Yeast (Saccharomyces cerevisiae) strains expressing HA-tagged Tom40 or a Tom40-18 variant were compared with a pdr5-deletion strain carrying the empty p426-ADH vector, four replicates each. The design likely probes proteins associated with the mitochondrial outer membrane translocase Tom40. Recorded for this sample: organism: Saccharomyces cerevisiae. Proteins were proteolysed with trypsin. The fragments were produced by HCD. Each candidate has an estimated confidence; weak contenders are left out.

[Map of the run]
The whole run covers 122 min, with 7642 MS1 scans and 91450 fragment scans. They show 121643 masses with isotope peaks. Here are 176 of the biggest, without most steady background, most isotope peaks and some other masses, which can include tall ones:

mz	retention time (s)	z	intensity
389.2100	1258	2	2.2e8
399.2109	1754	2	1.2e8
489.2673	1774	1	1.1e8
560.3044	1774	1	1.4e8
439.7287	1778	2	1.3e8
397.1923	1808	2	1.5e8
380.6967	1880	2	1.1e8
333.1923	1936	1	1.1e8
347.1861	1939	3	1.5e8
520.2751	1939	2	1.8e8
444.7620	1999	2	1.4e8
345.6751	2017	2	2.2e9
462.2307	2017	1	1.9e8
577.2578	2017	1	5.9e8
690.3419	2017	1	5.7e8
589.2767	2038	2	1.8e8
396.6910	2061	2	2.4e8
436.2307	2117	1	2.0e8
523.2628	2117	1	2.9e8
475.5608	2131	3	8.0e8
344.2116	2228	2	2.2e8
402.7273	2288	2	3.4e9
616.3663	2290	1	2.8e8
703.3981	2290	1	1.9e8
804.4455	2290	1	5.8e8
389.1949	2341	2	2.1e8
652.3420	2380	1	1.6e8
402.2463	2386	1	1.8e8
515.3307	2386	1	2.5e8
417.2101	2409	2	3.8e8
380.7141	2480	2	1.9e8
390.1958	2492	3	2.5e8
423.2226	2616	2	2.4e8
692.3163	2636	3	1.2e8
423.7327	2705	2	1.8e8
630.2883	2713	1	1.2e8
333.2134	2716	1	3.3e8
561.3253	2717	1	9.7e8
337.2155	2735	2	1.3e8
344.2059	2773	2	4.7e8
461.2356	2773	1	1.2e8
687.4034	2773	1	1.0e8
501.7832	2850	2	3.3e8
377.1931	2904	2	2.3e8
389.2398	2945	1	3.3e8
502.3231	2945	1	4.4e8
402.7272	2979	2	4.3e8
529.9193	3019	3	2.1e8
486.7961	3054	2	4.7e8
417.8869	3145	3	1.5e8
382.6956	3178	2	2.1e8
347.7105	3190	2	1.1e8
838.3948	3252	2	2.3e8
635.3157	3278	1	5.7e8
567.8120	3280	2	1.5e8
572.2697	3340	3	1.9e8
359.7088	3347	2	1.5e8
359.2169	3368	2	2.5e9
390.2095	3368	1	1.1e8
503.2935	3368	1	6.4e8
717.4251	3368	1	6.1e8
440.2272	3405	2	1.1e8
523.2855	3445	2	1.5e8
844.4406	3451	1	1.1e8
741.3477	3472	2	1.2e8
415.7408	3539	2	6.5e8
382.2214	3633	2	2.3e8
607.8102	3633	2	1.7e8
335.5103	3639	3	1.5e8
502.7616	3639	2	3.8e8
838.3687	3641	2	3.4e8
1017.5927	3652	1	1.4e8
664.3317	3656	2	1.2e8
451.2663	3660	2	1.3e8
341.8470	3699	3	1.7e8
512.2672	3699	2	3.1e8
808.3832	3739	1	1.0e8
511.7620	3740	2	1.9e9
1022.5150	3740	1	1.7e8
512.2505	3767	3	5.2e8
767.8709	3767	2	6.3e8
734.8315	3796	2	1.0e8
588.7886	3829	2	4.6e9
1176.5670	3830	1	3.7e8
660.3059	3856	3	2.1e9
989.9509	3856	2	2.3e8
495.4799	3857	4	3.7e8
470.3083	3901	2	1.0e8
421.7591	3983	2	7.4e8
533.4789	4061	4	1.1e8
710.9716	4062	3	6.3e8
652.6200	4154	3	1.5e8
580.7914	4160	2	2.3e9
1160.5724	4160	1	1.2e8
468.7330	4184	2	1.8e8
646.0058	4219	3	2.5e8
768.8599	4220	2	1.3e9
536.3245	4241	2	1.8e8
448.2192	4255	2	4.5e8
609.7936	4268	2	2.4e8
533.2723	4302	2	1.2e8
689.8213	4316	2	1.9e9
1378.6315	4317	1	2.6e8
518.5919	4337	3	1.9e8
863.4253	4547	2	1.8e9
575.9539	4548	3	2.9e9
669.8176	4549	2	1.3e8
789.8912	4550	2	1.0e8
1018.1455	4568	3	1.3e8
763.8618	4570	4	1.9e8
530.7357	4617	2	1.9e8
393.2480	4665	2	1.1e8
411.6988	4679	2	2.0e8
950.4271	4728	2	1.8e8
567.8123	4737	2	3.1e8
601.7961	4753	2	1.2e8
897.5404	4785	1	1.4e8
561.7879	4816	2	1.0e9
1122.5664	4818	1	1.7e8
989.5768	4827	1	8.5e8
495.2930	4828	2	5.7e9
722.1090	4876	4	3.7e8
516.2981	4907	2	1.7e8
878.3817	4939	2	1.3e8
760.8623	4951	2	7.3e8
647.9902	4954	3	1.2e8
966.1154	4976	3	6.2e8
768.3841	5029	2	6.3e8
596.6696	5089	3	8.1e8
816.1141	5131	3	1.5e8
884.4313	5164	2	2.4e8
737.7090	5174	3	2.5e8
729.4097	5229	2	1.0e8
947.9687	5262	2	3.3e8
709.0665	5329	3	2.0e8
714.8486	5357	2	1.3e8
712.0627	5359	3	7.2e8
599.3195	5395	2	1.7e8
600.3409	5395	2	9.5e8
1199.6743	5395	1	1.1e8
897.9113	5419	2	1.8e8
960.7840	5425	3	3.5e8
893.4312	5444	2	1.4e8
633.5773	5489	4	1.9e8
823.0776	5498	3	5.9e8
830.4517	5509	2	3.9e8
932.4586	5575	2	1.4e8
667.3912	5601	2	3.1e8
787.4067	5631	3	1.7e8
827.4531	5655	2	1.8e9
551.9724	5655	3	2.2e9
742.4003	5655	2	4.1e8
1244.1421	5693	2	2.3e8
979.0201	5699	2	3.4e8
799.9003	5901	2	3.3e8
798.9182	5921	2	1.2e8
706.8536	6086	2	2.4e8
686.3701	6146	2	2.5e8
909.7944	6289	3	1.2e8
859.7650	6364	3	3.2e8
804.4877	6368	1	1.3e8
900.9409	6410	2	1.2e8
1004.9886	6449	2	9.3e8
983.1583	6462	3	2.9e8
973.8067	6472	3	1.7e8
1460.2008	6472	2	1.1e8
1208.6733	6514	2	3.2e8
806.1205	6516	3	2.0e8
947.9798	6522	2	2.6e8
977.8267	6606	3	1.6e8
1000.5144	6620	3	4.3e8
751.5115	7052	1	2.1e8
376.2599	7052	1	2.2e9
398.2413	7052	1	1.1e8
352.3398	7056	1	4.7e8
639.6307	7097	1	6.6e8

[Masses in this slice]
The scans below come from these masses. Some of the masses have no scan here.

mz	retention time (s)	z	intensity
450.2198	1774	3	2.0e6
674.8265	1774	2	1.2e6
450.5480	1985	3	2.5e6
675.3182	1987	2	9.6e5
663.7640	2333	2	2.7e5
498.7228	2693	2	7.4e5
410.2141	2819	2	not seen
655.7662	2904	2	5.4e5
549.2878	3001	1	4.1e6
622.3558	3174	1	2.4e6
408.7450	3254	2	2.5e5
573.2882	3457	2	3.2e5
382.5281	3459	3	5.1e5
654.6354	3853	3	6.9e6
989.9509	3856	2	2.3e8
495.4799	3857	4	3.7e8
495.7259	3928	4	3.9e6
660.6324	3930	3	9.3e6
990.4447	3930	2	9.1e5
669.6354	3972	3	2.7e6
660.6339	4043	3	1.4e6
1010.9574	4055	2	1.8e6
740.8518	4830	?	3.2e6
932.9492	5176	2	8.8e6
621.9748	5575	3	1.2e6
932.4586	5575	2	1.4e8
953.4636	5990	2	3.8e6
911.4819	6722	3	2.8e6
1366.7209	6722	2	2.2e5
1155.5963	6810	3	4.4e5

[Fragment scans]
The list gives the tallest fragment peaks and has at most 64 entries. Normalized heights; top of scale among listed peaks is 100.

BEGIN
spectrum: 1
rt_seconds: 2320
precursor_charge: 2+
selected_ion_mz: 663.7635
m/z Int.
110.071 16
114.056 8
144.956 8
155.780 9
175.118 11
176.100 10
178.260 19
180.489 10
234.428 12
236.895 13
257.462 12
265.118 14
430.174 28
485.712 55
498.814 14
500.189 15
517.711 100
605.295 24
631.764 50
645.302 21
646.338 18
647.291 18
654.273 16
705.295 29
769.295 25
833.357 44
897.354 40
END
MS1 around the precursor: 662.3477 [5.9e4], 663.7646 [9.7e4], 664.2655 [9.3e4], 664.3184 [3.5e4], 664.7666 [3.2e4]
Matches: {"YEHQDMNM[Oxidation]SR": "toss-up", "YEHQDM[Oxidation]NMSR": "toss-up"}
The peaks do not settle the modification site.
Annotated peaks for the first candidate: 175.118 = y1, 654.273 = y5, 769.295 = y6, 897.354 = y7, 517.711 = y8²⁺, 430.174 = b3, 705.295 = y6-CH4SO, 833.357 = y7-CH4SO, 485.712 = y8-CH4SO²⁺, 265.118 = a2, 631.764 = parent-CH4SO²⁺, 110.071 = imm(H)

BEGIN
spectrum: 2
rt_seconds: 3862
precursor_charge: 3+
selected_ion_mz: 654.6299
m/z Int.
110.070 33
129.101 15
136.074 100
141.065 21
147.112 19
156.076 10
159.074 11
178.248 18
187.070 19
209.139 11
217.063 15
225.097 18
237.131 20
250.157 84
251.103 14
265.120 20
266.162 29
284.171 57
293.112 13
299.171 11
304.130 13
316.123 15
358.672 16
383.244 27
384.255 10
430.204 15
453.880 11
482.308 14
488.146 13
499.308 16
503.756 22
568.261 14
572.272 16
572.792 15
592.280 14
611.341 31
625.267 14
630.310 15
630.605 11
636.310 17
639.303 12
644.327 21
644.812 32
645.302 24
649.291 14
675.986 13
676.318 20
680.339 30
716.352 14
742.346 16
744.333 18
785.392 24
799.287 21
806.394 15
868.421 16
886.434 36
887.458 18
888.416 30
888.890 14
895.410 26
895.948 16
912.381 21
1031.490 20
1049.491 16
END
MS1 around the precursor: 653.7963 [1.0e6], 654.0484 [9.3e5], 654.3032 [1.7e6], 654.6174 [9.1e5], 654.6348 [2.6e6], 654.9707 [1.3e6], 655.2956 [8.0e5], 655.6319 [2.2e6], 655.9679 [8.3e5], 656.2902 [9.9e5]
Matches: {"ADYESHN[-17.0265]LYTC[+71.0371]EVVHK": "toss-up"}
Annotated peaks: 147.112 = y1, 284.171 = y2, 383.244 = y3, 482.308 = y4, 611.341 = y5, 785.392 = y6, 886.434 = y7, 1049.491 = y8, 630.310 = y10²⁺, 742.346 = y12²⁺, 888.416 = y14²⁺, 187.070 = b2, 129.101 = y1-H2O, 868.421 = y7-H2O, 1031.490 = y8-H2O, 572.792 = y9-H2O²⁺, 159.074 = a2, 110.070 = imm(H), 136.074 = imm(Y)

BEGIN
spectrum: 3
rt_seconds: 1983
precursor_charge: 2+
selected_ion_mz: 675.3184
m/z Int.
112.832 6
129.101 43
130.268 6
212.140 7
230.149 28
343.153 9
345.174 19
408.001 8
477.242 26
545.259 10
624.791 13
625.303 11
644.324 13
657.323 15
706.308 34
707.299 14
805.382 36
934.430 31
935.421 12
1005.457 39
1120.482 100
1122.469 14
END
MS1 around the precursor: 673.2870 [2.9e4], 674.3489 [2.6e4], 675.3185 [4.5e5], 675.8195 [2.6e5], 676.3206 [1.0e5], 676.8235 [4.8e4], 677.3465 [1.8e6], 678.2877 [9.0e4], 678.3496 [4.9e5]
Matches: {"TKDAEVNN[Deamidated]GSSAR": "very likely"}
Annotated peaks: 477.242 = y5, 706.308 = y7, 805.382 = y8, 934.430 = y9, 1005.457 = y10, 1120.482 = y11, 624.791 = y12²⁺, 230.149 = b2, 345.174 = b3, 545.259 = b5, 644.324 = b6, 212.140 = b2-H2O

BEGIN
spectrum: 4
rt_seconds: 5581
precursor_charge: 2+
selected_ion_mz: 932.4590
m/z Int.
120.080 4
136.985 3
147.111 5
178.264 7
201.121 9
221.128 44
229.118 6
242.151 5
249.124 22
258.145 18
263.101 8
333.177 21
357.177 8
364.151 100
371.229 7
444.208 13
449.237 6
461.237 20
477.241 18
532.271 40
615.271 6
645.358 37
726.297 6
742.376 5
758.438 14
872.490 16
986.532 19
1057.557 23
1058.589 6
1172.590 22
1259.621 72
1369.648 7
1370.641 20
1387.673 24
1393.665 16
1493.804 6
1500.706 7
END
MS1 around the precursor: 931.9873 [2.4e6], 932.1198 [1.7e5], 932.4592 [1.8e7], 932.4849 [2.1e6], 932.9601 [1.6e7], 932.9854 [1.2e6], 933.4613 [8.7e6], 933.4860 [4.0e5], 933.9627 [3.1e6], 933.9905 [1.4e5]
Matches: {"TFDLQSDANNILAQGEK": "near certain"}
Annotated peaks: 147.111 = y1, 333.177 = y3, 461.237 = y4, 532.271 = y5, 645.358 = y6, 758.438 = y7, 872.490 = y8, 986.532 = y9, 1057.557 = y10, 1172.590 = y11, 1259.621 = y12, 1387.673 = y13, 249.124 = b2, 364.151 = b3, 477.241 = b4, 258.145 = y2-H2O, 444.208 = y4-NH3, 1369.648 = y13-H2O, 1370.641 = y13-NH3, 742.376 = y14-NH3²⁺, 221.128 = a2, 449.237 = a4, 201.121 = internal DL-CO, 229.118 = internal DL, 242.151 = internal LQ, 263.101 = internal FD, 357.177 = internal DLQ, 120.080 = imm(F)

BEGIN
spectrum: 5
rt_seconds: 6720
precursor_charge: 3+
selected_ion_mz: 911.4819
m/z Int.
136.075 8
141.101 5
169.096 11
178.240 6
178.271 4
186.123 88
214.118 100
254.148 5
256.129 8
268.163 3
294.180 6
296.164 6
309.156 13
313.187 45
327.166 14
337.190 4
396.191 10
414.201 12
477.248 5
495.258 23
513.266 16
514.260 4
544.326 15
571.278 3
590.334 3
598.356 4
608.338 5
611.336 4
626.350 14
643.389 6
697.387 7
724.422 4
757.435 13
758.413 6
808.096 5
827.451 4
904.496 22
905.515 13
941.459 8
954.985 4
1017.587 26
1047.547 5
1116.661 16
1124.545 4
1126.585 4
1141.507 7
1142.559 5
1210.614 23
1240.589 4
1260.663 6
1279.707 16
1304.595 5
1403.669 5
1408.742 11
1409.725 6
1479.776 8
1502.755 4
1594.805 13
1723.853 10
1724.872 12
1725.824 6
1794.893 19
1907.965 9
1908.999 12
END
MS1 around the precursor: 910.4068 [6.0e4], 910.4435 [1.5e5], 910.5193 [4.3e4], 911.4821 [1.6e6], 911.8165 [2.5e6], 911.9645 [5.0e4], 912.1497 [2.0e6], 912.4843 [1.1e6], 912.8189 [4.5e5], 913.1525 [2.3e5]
Matches: {"NVVPASASVIAEDAEYVLFNVHLFK": "near certain"}
Annotated peaks: 294.180 = y2, 544.326 = y4, 643.389 = y5, 757.435 = y6, 904.496 = y7, 1017.587 = y8, 1116.661 = y9, 1279.707 = y10, 1408.742 = y11, 1479.776 = y12, 1594.805 = y13, 1723.853 = y14, 1794.893 = y15, 1907.965 = y16, 1047.547 = y18²⁺, 1126.585 = y20²⁺, 1210.614 = y22²⁺, 214.118 = b2, 313.187 = b3, 626.350 = y5-NH3, 296.164 = b3-NH3, 186.123 = a2, 141.101 = internal PA-CO, 169.096 = internal PA, 256.129 = internal PAS, 268.163 = internal VPA, 327.166 = internal PASA, 513.266 = internal PASASV, 136.075 = imm(Y)

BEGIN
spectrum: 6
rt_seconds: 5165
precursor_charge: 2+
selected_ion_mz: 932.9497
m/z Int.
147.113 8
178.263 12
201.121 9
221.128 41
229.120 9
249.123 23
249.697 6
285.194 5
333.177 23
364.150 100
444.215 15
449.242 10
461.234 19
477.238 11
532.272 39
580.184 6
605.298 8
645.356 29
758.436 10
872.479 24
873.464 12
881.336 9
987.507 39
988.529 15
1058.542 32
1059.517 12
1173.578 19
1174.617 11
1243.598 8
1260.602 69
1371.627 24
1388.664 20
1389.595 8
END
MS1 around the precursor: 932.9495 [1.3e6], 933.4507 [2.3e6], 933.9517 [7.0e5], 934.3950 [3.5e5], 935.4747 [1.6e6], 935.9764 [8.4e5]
Against scan 4, this peptide measures about 0.98 Da heavier. Shared peaks include that scan's b4, y1, y3, y4, y5, y6, y7 and y8. Moved by the same mass: that scan's y9 to 987.507, y10 to 1058.542, y11 to 1173.578, y12 to 1260.602, y13 to 1388.664.
Matches: {"TFDLQSDAN[Deamidated]NILAQGEK": "toss-up", "TFDLQSDANN[Deamidated]ILAQGEK": "toss-up"}
The peaks do not settle the modification site.
Annotated peaks for the first candidate: 147.113 = y1, 333.177 = y3, 461.234 = y4, 532.272 = y5, 645.356 = y6, 758.436 = y7, 872.479 = y8, 987.507 = y9, 1058.542 = y10, 1173.578 = y11, 1260.602 = y12, 1388.664 = y13, 249.123 = b2, 364.150 = b3, 477.238 = b4, 605.298 = b5, 444.215 = y4-NH3, 1371.627 = y13-NH3, 221.128 = a2, 449.242 = a4, 201.121 = internal DL-CO, 229.120 = internal DL

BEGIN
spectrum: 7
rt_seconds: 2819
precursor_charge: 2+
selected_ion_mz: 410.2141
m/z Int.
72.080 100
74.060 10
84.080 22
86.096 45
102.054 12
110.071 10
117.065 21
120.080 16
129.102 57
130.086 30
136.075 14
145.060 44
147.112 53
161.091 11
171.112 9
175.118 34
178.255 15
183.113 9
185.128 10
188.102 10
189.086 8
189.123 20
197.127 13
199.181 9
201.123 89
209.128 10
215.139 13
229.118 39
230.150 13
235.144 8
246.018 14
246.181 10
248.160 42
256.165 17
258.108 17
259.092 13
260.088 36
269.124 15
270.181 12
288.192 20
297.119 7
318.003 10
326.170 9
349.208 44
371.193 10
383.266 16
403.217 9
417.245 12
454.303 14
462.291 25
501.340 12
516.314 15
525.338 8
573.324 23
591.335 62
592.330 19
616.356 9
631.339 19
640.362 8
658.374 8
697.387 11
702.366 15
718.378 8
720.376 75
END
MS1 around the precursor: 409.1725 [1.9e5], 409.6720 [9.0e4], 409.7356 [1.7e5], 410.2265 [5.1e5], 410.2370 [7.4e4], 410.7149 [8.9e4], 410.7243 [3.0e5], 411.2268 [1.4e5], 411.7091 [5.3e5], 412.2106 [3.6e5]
Matches: {"TSDVIER": "near certain"}
Annotated peaks: 175.118 = y1, 417.245 = y3, 516.314 = y4, 631.339 = y5, 718.378 = y6, 189.086 = b2, 74.060 = a1, 161.091 = a2, 72.080 = imm(V), 86.096 = imm(L/I), 102.054 = imm(E)
Probable co-eluting peptide: VEELTTK, charge 2, m/z 410.23; its peaks: 147.112 = y1, 229.118 = b2, 248.160 = y2, 349.208 = y3, 462.291 = y4, 591.335 = y5, 720.376 = y6

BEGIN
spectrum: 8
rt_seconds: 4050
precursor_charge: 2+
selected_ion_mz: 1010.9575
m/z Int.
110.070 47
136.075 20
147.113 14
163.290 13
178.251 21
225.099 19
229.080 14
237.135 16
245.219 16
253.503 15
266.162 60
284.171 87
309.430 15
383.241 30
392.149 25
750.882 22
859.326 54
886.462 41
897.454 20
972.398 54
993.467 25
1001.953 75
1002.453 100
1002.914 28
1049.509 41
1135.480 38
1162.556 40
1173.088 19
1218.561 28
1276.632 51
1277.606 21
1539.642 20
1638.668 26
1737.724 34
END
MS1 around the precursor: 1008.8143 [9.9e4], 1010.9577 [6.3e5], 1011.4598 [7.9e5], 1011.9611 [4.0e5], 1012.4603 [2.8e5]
Matches: {"[+42.0106]-ADYESHNLYTC[+71.0371]EVVHK": "long shot"}
Annotated peaks: 147.113 = y1, 284.171 = y2, 383.241 = y3, 886.462 = y7, 1049.509 = y8, 1276.632 = y10, 229.080 = b2, 392.149 = b3, 859.326 = b7, 972.398 = b8, 1135.480 = b9, 1638.668 = b13, 1737.724 = b14, 266.162 = y2-H2O, 1001.953 = parent-H2O²⁺, 1002.453 = parent-NH3²⁺, 225.099 = internal SH, 237.135 = internal VH, 110.070 = imm(H), 136.075 = imm(Y)

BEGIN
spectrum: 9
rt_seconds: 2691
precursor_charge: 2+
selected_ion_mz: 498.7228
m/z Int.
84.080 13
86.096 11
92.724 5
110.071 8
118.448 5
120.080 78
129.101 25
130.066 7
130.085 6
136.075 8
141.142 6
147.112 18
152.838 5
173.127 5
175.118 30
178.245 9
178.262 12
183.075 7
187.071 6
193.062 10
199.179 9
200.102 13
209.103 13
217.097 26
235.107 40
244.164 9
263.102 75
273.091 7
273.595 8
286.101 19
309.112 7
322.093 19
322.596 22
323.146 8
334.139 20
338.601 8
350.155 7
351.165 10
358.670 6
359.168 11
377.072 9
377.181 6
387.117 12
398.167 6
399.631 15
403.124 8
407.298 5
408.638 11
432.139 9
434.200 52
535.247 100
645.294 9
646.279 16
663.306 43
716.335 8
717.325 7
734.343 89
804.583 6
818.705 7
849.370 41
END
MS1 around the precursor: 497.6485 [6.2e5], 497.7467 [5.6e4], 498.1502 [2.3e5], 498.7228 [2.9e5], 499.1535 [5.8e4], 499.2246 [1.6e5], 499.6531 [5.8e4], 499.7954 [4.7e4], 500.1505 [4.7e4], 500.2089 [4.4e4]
Matches: {"FDAQTGSDR": "near certain"}
Annotated peaks: 175.118 = y1, 377.181 = y3, 434.200 = y4, 535.247 = y5, 663.306 = y6, 734.343 = y7, 849.370 = y8, 263.102 = b2, 334.139 = b3, 359.168 = y3-H2O, 645.294 = y6-H2O, 646.279 = y6-NH3, 716.335 = y7-H2O, 358.670 = y7-H2O²⁺, 235.107 = a2, 187.071 = internal DA, 200.102 = internal AQ, 120.080 = imm(F)

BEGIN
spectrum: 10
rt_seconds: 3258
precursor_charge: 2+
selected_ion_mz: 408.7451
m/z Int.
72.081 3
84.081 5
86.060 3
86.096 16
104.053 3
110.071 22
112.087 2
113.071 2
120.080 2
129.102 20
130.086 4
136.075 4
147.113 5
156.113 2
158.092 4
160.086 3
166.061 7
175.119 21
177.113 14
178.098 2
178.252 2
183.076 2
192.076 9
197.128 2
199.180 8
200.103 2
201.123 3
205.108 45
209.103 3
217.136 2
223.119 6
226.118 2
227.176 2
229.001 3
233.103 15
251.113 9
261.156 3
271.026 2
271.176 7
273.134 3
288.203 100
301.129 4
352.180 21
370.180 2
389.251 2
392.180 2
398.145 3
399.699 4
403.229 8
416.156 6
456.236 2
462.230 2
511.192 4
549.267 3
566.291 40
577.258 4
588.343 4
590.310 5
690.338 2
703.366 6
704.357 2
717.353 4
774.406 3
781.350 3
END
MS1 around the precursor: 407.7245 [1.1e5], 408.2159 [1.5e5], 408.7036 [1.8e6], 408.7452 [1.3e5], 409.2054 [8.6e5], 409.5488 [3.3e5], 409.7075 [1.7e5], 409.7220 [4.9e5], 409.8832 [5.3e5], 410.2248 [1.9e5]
Matches: unknown

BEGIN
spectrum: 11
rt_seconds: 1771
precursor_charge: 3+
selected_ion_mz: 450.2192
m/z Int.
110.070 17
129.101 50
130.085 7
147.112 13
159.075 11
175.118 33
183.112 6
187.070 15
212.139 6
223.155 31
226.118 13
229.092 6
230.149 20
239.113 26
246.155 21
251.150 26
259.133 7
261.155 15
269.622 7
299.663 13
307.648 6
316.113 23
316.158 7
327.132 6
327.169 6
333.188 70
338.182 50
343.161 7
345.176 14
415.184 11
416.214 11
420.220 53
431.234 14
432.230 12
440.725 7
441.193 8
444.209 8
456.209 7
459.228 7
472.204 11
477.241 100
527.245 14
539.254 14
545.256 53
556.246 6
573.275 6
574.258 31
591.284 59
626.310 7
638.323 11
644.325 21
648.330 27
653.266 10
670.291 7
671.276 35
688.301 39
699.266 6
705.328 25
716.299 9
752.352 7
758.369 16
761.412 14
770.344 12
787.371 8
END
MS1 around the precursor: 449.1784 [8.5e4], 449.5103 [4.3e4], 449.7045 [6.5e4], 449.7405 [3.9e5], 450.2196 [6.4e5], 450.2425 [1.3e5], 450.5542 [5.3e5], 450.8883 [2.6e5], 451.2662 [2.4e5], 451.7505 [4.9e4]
Against scan 3, the neutral mass is about 0.99 Da lighter. Recurring here: scan 3's b2, b3, b5, b6 and y5. Moved by the same mass: scan 3's y7 to 705.328.
Matches: {"TKDAEVNNGSSAR": "near certain"}
Annotated peaks: 175.118 = y1, 246.155 = y2, 333.188 = y3, 420.220 = y4, 477.241 = y5, 591.284 = y6, 705.328 = y7, 230.149 = b2, 345.176 = b3, 416.214 = b4, 545.256 = b5, 644.325 = b6, 758.369 = b7, 316.158 = y3-NH3, 459.228 = y5-H2O, 573.275 = y6-H2O, 574.258 = y6-NH3, 688.301 = y7-NH3, 787.371 = y8-NH3, 212.139 = b2-H2O, 327.169 = b3-H2O, 527.245 = b5-H2O, 626.310 = b6-H2O, 456.209 = b9-H2O²⁺, 159.075 = internal SA, 187.070 = internal DA, 229.092 = internal NN, 316.113 = internal DAE, 343.161 = internal EVN, 415.184 = internal DAEV, 444.209 = internal KDAE

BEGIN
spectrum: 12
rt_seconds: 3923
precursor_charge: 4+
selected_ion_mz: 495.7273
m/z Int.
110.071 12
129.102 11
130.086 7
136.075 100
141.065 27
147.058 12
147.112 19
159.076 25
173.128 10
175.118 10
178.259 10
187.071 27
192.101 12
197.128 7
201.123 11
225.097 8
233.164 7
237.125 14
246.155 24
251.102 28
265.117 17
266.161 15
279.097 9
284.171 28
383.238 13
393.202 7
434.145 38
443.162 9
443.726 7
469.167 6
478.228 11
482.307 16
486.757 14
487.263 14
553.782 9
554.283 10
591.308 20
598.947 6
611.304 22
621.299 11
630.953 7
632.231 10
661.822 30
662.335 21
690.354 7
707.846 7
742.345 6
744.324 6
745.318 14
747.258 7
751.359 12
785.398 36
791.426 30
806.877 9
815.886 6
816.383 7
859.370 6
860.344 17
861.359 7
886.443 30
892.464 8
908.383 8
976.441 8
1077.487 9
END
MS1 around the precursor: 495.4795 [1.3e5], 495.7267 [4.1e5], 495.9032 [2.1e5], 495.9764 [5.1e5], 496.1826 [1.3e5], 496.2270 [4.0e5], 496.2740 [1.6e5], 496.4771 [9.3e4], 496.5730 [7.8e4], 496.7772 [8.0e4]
Matches: {"ADYESHN[+0.9840]LYTC[+71.0371]EVVHK": "very likely"}
Annotated peaks: 147.112 = y1, 284.171 = y2, 383.238 = y3, 482.307 = y4, 785.398 = y6, 393.202 = y6²⁺, 886.443 = y7, 443.726 = y7²⁺, 707.846 = y11²⁺, 751.359 = y12²⁺, 815.886 = y13²⁺, 187.071 = b2, 129.102 = y1-H2O, 130.086 = y1-NH3, 266.161 = y2-H2O, 742.345 = y12-H2O²⁺, 806.877 = y13-H2O²⁺, 908.383 = b15-H2O²⁺, 159.076 = a2, 469.167 = internal ESHN[+0.9840], 110.071 = imm(H), 136.075 = imm(Y), 816.383 = y13²⁺ isotope

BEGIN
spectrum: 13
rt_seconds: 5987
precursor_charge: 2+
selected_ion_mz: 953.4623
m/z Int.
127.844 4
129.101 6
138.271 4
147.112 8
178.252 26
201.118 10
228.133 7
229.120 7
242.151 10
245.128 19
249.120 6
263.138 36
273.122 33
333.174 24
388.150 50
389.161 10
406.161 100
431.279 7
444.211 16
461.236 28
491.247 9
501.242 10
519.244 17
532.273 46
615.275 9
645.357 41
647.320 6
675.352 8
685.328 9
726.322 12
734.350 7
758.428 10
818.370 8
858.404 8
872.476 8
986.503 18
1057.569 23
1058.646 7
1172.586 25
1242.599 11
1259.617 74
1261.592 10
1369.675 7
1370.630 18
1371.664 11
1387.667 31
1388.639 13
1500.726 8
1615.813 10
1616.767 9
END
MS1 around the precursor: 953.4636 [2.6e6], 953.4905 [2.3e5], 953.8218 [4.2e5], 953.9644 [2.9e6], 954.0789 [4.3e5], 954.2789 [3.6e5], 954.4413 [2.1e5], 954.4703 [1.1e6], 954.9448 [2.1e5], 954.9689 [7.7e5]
Compared with scan 4, the neutral mass is about 42.01 Da heavier. The peaks in common include scan 4's y5, y6, y7, y8, y10, y11, y12 and y13. Shifted by that mass: that scan's b3 to 406.161, b4 to 519.244.
Matches: {"[Acetyl]-TFDLQSDANNILAQGEK": "likely"}
Annotated peaks: 147.112 = y1, 333.174 = y3, 461.236 = y4, 532.273 = y5, 645.357 = y6, 758.428 = y7, 872.476 = y8, 1057.569 = y10, 1172.586 = y11, 1259.617 = y12, 1387.667 = y13, 1615.813 = y15, 406.161 = b3, 519.244 = b4, 734.350 = b6, 1261.592 = b11, 129.101 = y1-H2O, 444.211 = y4-NH3, 1242.599 = y12-NH3, 1369.675 = y13-H2O, 1370.630 = y13-NH3, 685.328 = y13-H2O²⁺, 273.122 = b2-H2O, 388.150 = b3-H2O, 501.242 = b4-H2O, 263.138 = a2, 491.247 = a4, 228.133 = internal NI, 229.120 = internal DL, 242.151 = internal LQ

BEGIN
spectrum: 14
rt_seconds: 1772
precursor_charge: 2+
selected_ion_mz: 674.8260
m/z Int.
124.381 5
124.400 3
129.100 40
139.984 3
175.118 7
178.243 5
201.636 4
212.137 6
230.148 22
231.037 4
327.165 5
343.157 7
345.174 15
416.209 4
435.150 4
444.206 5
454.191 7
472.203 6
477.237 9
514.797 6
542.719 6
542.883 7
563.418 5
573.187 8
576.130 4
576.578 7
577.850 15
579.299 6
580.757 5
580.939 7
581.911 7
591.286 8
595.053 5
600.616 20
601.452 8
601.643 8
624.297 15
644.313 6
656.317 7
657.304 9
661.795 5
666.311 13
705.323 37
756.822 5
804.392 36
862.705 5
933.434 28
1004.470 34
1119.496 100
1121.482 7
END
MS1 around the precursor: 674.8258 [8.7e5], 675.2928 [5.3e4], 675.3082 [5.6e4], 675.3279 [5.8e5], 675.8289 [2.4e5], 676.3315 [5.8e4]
Same neutral mass as scan 11, at another charge and at about the same time. Recurring here: that scan's b2, b3, b4, b6, y1, y5, y6 and y7.
Matches: {"TKDAEVNNGSSAR": "near certain"}
Annotated peaks: 175.118 = y1, 477.237 = y5, 591.286 = y6, 705.323 = y7, 804.392 = y8, 933.434 = y9, 1004.470 = y10, 1119.496 = y11, 624.297 = y12²⁺, 230.148 = b2, 345.174 = b3, 416.209 = b4, 644.313 = b6, 212.137 = b2-H2O, 327.165 = b3-H2O, 666.311 = parent-NH3²⁺, 343.157 = internal EVN, 444.206 = internal KDAE

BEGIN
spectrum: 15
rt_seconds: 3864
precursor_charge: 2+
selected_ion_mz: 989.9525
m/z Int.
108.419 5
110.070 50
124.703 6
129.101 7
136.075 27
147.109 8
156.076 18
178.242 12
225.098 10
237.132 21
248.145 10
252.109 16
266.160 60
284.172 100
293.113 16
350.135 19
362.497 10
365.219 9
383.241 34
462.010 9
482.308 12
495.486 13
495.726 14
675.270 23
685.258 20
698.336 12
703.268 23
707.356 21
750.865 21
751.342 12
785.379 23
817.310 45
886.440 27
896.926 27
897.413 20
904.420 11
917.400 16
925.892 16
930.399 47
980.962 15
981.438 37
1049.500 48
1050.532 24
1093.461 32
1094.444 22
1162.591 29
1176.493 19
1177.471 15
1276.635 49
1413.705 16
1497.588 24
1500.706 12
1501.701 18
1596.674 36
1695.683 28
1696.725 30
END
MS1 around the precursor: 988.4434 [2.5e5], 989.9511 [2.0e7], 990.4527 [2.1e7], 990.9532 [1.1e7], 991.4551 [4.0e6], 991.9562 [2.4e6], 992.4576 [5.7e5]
Against scan 12, this peptide measures about 0.99 Da lighter. Shared peaks include that scan's y2, y3, y4 and y7. Moved by the same mass, divided by the ion's charge: that scan's y11²⁺ to 707.356, y12²⁺ to 750.865.
Matches: {"ADYESHNLYTC[+71.0371]EVVHK": "very likely"}
Annotated peaks: 284.172 = y2, 383.241 = y3, 482.308 = y4, 886.440 = y7, 1049.500 = y8, 1162.591 = y9, 1276.635 = y10, 1413.705 = y11, 707.356 = y11²⁺, 1500.706 = y12, 750.865 = y12²⁺, 896.926 = y14²⁺, 350.135 = b3, 703.268 = b6, 817.310 = b7, 930.399 = b8, 1093.461 = b9, 1497.588 = b12, 1596.674 = b13, 129.101 = y1-H2O, 266.160 = y2-H2O, 698.336 = y11-H2O²⁺, 685.258 = b6-H2O, 1176.493 = b10-H2O, 1177.471 = b10-NH3, 675.270 = a6, 980.962 = parent-H2O²⁺, 981.438 = parent-NH3²⁺, 225.098 = internal SH, 237.132 = internal VH, 252.109 = internal HN, 293.113 = internal YE, 110.070 = imm(H), 136.075 = imm(Y), 1501.701 = y12 isotope

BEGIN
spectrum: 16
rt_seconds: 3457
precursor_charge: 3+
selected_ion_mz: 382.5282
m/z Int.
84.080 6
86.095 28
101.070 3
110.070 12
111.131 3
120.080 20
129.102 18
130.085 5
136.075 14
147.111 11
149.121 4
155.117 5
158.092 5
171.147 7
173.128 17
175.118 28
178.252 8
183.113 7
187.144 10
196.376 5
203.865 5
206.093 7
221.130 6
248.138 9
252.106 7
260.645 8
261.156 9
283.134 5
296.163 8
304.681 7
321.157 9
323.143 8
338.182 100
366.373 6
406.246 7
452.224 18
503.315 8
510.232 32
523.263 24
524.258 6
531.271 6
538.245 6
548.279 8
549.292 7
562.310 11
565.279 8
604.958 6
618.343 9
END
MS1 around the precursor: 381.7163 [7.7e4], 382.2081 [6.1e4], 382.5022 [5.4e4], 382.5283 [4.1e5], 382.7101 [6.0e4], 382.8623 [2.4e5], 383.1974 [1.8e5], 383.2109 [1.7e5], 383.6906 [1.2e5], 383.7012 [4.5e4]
Matches: {"SIHNAIGDYR": "near certain"}
Annotated peaks: 175.118 = y1, 510.232 = y4, 338.182 = b3, 452.224 = b4, 523.263 = b5, 158.092 = y1-NH3, 321.157 = y2-NH3, 183.113 = b2-H2O, 618.343 = b6-H2O, 173.128 = a2, 323.143 = internal HNA, 86.095 = imm(L/I), 110.070 = imm(H), 136.075 = imm(Y)

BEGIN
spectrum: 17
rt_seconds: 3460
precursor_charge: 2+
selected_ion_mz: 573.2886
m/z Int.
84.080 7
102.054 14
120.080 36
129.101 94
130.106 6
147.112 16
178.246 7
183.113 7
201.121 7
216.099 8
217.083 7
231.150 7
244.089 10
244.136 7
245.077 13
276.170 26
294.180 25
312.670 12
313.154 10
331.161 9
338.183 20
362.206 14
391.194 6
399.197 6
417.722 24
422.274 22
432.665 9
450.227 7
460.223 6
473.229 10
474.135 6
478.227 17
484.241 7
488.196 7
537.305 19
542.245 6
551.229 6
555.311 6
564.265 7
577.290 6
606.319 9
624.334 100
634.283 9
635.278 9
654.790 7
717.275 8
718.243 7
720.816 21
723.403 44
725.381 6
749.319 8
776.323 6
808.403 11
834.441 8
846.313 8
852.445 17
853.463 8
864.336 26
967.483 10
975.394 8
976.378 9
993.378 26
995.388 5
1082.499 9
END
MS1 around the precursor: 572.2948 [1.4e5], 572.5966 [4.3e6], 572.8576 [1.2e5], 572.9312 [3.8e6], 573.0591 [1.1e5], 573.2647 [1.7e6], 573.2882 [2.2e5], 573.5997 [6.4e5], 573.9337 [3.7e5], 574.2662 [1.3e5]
Matches: {"SIHNAIGDYR": "very likely"}
Annotated peaks: 473.229 = y8²⁺, 201.121 = b2, 338.183 = b3, 808.403 = b8, 183.113 = b2-H2O

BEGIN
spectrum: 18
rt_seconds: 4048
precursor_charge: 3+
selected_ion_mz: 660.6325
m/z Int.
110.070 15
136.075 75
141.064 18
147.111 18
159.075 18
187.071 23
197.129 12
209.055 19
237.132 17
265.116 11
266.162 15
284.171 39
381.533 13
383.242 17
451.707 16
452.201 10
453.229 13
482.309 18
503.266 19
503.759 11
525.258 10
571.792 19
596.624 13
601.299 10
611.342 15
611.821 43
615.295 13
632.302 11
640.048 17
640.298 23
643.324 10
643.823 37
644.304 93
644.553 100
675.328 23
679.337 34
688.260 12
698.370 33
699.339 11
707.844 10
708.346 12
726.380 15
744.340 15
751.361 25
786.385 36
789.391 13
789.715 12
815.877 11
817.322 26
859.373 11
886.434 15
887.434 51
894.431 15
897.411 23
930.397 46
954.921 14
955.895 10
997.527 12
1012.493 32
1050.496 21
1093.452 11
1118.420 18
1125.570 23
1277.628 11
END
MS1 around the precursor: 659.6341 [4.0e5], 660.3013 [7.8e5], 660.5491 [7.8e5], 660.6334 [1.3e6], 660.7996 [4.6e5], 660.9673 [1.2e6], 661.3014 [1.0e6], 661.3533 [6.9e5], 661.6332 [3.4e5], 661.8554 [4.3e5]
Matches: none found

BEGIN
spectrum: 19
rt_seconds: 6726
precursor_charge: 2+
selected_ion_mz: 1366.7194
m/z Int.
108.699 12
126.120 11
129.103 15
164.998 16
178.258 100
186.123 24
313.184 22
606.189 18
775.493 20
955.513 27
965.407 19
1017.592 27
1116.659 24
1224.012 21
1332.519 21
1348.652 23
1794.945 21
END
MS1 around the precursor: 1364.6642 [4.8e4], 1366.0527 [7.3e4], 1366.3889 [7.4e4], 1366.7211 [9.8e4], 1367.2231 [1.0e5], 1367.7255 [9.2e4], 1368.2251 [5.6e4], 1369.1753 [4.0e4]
The same neutral mass as scan 5, in a different charge state and at about the same time. Recurring here: that scan's b3, y8 and y9.
Matches: {"NVVPASASVIAEDAEYVLFNVHLFK": "toss-up"}
Annotated peaks: 1017.592 = y8, 1116.659 = y9, 313.184 = b3, 129.103 = y1-H2O, 186.123 = a2

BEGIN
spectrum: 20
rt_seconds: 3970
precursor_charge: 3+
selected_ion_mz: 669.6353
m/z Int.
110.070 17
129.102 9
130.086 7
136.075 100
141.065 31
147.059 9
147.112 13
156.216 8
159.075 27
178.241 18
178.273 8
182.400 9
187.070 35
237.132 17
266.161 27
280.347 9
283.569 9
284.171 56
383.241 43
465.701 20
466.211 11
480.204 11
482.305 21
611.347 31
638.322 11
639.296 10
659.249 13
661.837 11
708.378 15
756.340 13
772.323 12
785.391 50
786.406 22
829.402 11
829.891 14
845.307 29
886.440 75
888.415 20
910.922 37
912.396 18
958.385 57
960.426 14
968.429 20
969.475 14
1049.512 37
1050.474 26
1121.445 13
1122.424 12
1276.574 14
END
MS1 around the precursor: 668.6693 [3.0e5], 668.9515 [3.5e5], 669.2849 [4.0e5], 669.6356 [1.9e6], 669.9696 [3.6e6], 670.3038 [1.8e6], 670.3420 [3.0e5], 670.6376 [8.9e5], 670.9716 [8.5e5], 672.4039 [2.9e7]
Matches: {"ADYES[+27.9949]HNLYTC[+71.0371]EVVHK": "long shot"}
Annotated peaks: 147.112 = y1, 284.171 = y2, 383.241 = y3, 482.305 = y4, 611.347 = y5, 785.391 = y6, 886.440 = y7, 1049.512 = y8, 910.922 = y14²⁺, 968.429 = y15²⁺, 187.070 = b2, 845.307 = b7, 958.385 = b8, 1121.445 = b9, 129.102 = y1-H2O, 130.086 = y1-NH3, 266.161 = y2-H2O, 756.340 = y12-NH3²⁺, 159.075 = a2, 237.132 = internal VH, 110.070 = imm(H), 136.075 = imm(Y)

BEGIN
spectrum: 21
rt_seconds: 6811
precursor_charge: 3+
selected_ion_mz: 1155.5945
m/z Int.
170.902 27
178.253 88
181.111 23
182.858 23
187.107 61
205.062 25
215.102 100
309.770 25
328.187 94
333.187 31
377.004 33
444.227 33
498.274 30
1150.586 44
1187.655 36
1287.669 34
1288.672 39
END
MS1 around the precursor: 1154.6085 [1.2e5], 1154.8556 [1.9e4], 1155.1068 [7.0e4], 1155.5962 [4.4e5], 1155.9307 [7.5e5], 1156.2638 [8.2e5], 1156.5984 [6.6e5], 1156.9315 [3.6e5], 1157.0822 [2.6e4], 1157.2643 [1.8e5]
Matches: {"DVLLGYGM[Oxidation]INSGINIIFNNIHFVESNLQWK": "toss-up"}
Annotated peaks: 333.187 = y2, 1150.586 = y9, 1287.669 = y10, 215.102 = b2, 328.187 = b3, 444.227 = y3-NH3, 187.107 = a2, 205.062 = internal GM[Oxidation], 1288.672 = y10 isotope

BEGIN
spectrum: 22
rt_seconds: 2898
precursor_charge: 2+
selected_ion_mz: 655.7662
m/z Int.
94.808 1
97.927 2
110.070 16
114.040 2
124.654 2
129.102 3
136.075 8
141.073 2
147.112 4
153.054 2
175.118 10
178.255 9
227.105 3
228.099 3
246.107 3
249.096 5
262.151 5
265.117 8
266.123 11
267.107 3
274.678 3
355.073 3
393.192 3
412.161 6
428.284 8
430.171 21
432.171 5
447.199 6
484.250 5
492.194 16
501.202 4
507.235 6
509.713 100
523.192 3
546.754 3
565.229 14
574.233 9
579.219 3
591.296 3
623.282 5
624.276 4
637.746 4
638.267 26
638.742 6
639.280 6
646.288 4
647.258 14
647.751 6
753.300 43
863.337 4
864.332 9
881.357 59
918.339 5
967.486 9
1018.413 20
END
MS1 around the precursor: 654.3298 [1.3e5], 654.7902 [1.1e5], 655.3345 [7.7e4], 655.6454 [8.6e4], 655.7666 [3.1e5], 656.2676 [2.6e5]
Matches: {"YEHQDMNMSR": "near certain"}
Annotated peaks: 175.118 = y1, 262.151 = y2, 393.192 = y3, 507.235 = y4, 638.267 = y5, 753.300 = y6, 881.357 = y7, 1018.413 = y8, 509.713 = y8²⁺, 574.233 = y9²⁺, 430.171 = b3, 918.339 = b7, 863.337 = y7-H2O, 864.332 = y7-NH3, 432.171 = y7-H2O²⁺, 501.202 = y8-NH3²⁺, 565.229 = y9-H2O²⁺, 412.161 = b3-H2O, 265.117 = a2, 647.258 = parent-NH3²⁺, 249.096 = internal EH-H2O, 266.123 = internal HQ, 267.107 = internal EH, 110.070 = imm(H), 136.075 = imm(Y)

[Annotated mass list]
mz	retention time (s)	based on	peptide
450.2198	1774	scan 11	TKDAEVNNGSSAR
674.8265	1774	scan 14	TKDAEVNNGSSAR
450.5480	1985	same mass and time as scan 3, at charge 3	TKDAEVNN[Deamidated]GSSAR
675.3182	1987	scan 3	TKDAEVNN[Deamidated]GSSAR
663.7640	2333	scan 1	YEHQDMNM[Oxidation]SR (site uncertain)
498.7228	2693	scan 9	FDAQTGSDR
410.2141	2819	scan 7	TSDVIER
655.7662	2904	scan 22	YEHQDMNMSR
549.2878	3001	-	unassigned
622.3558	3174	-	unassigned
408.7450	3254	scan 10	unassigned
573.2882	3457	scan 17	SIHNAIGDYR
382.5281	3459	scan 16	SIHNAIGDYR
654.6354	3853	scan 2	ADYESHN[-17.0265]LYTC[+71.0371]EVVHK (only a guess)
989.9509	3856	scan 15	ADYESHNLYTC[+71.0371]EVVHK
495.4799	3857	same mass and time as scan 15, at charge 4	ADYESHNLYTC[+71.0371]EVVHK
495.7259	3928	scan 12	ADYESHN[+0.9840]LYTC[+71.0371]EVVHK
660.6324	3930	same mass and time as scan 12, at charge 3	ADYESHN[+0.9840]LYTC[+71.0371]EVVHK
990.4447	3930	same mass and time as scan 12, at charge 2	ADYESHN[+0.9840]LYTC[+71.0371]EVVHK
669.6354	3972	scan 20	ADYES[+27.9949]HNLYTC[+71.0371]EVVHK (only a guess)
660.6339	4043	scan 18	unassigned
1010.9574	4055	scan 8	[+42.0106]-ADYESHNLYTC[+71.0371]EVVHK (only a guess)
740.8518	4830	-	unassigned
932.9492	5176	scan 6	TFDLQSDAN[Deamidated]NILAQGEK (site uncertain)
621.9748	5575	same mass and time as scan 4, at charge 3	TFDLQSDANNILAQGEK
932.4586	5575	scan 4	TFDLQSDANNILAQGEK
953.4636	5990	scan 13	[Acetyl]-TFDLQSDANNILAQGEK (uncertain)
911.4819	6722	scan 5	NVVPASASVIAEDAEYVLFNVHLFK
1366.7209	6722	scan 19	NVVPASASVIAEDAEYVLFNVHLFK (uncertain)
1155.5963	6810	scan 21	DVLLGYGM[Oxidation]INSGINIIFNNIHFVESNLQWK (uncertain)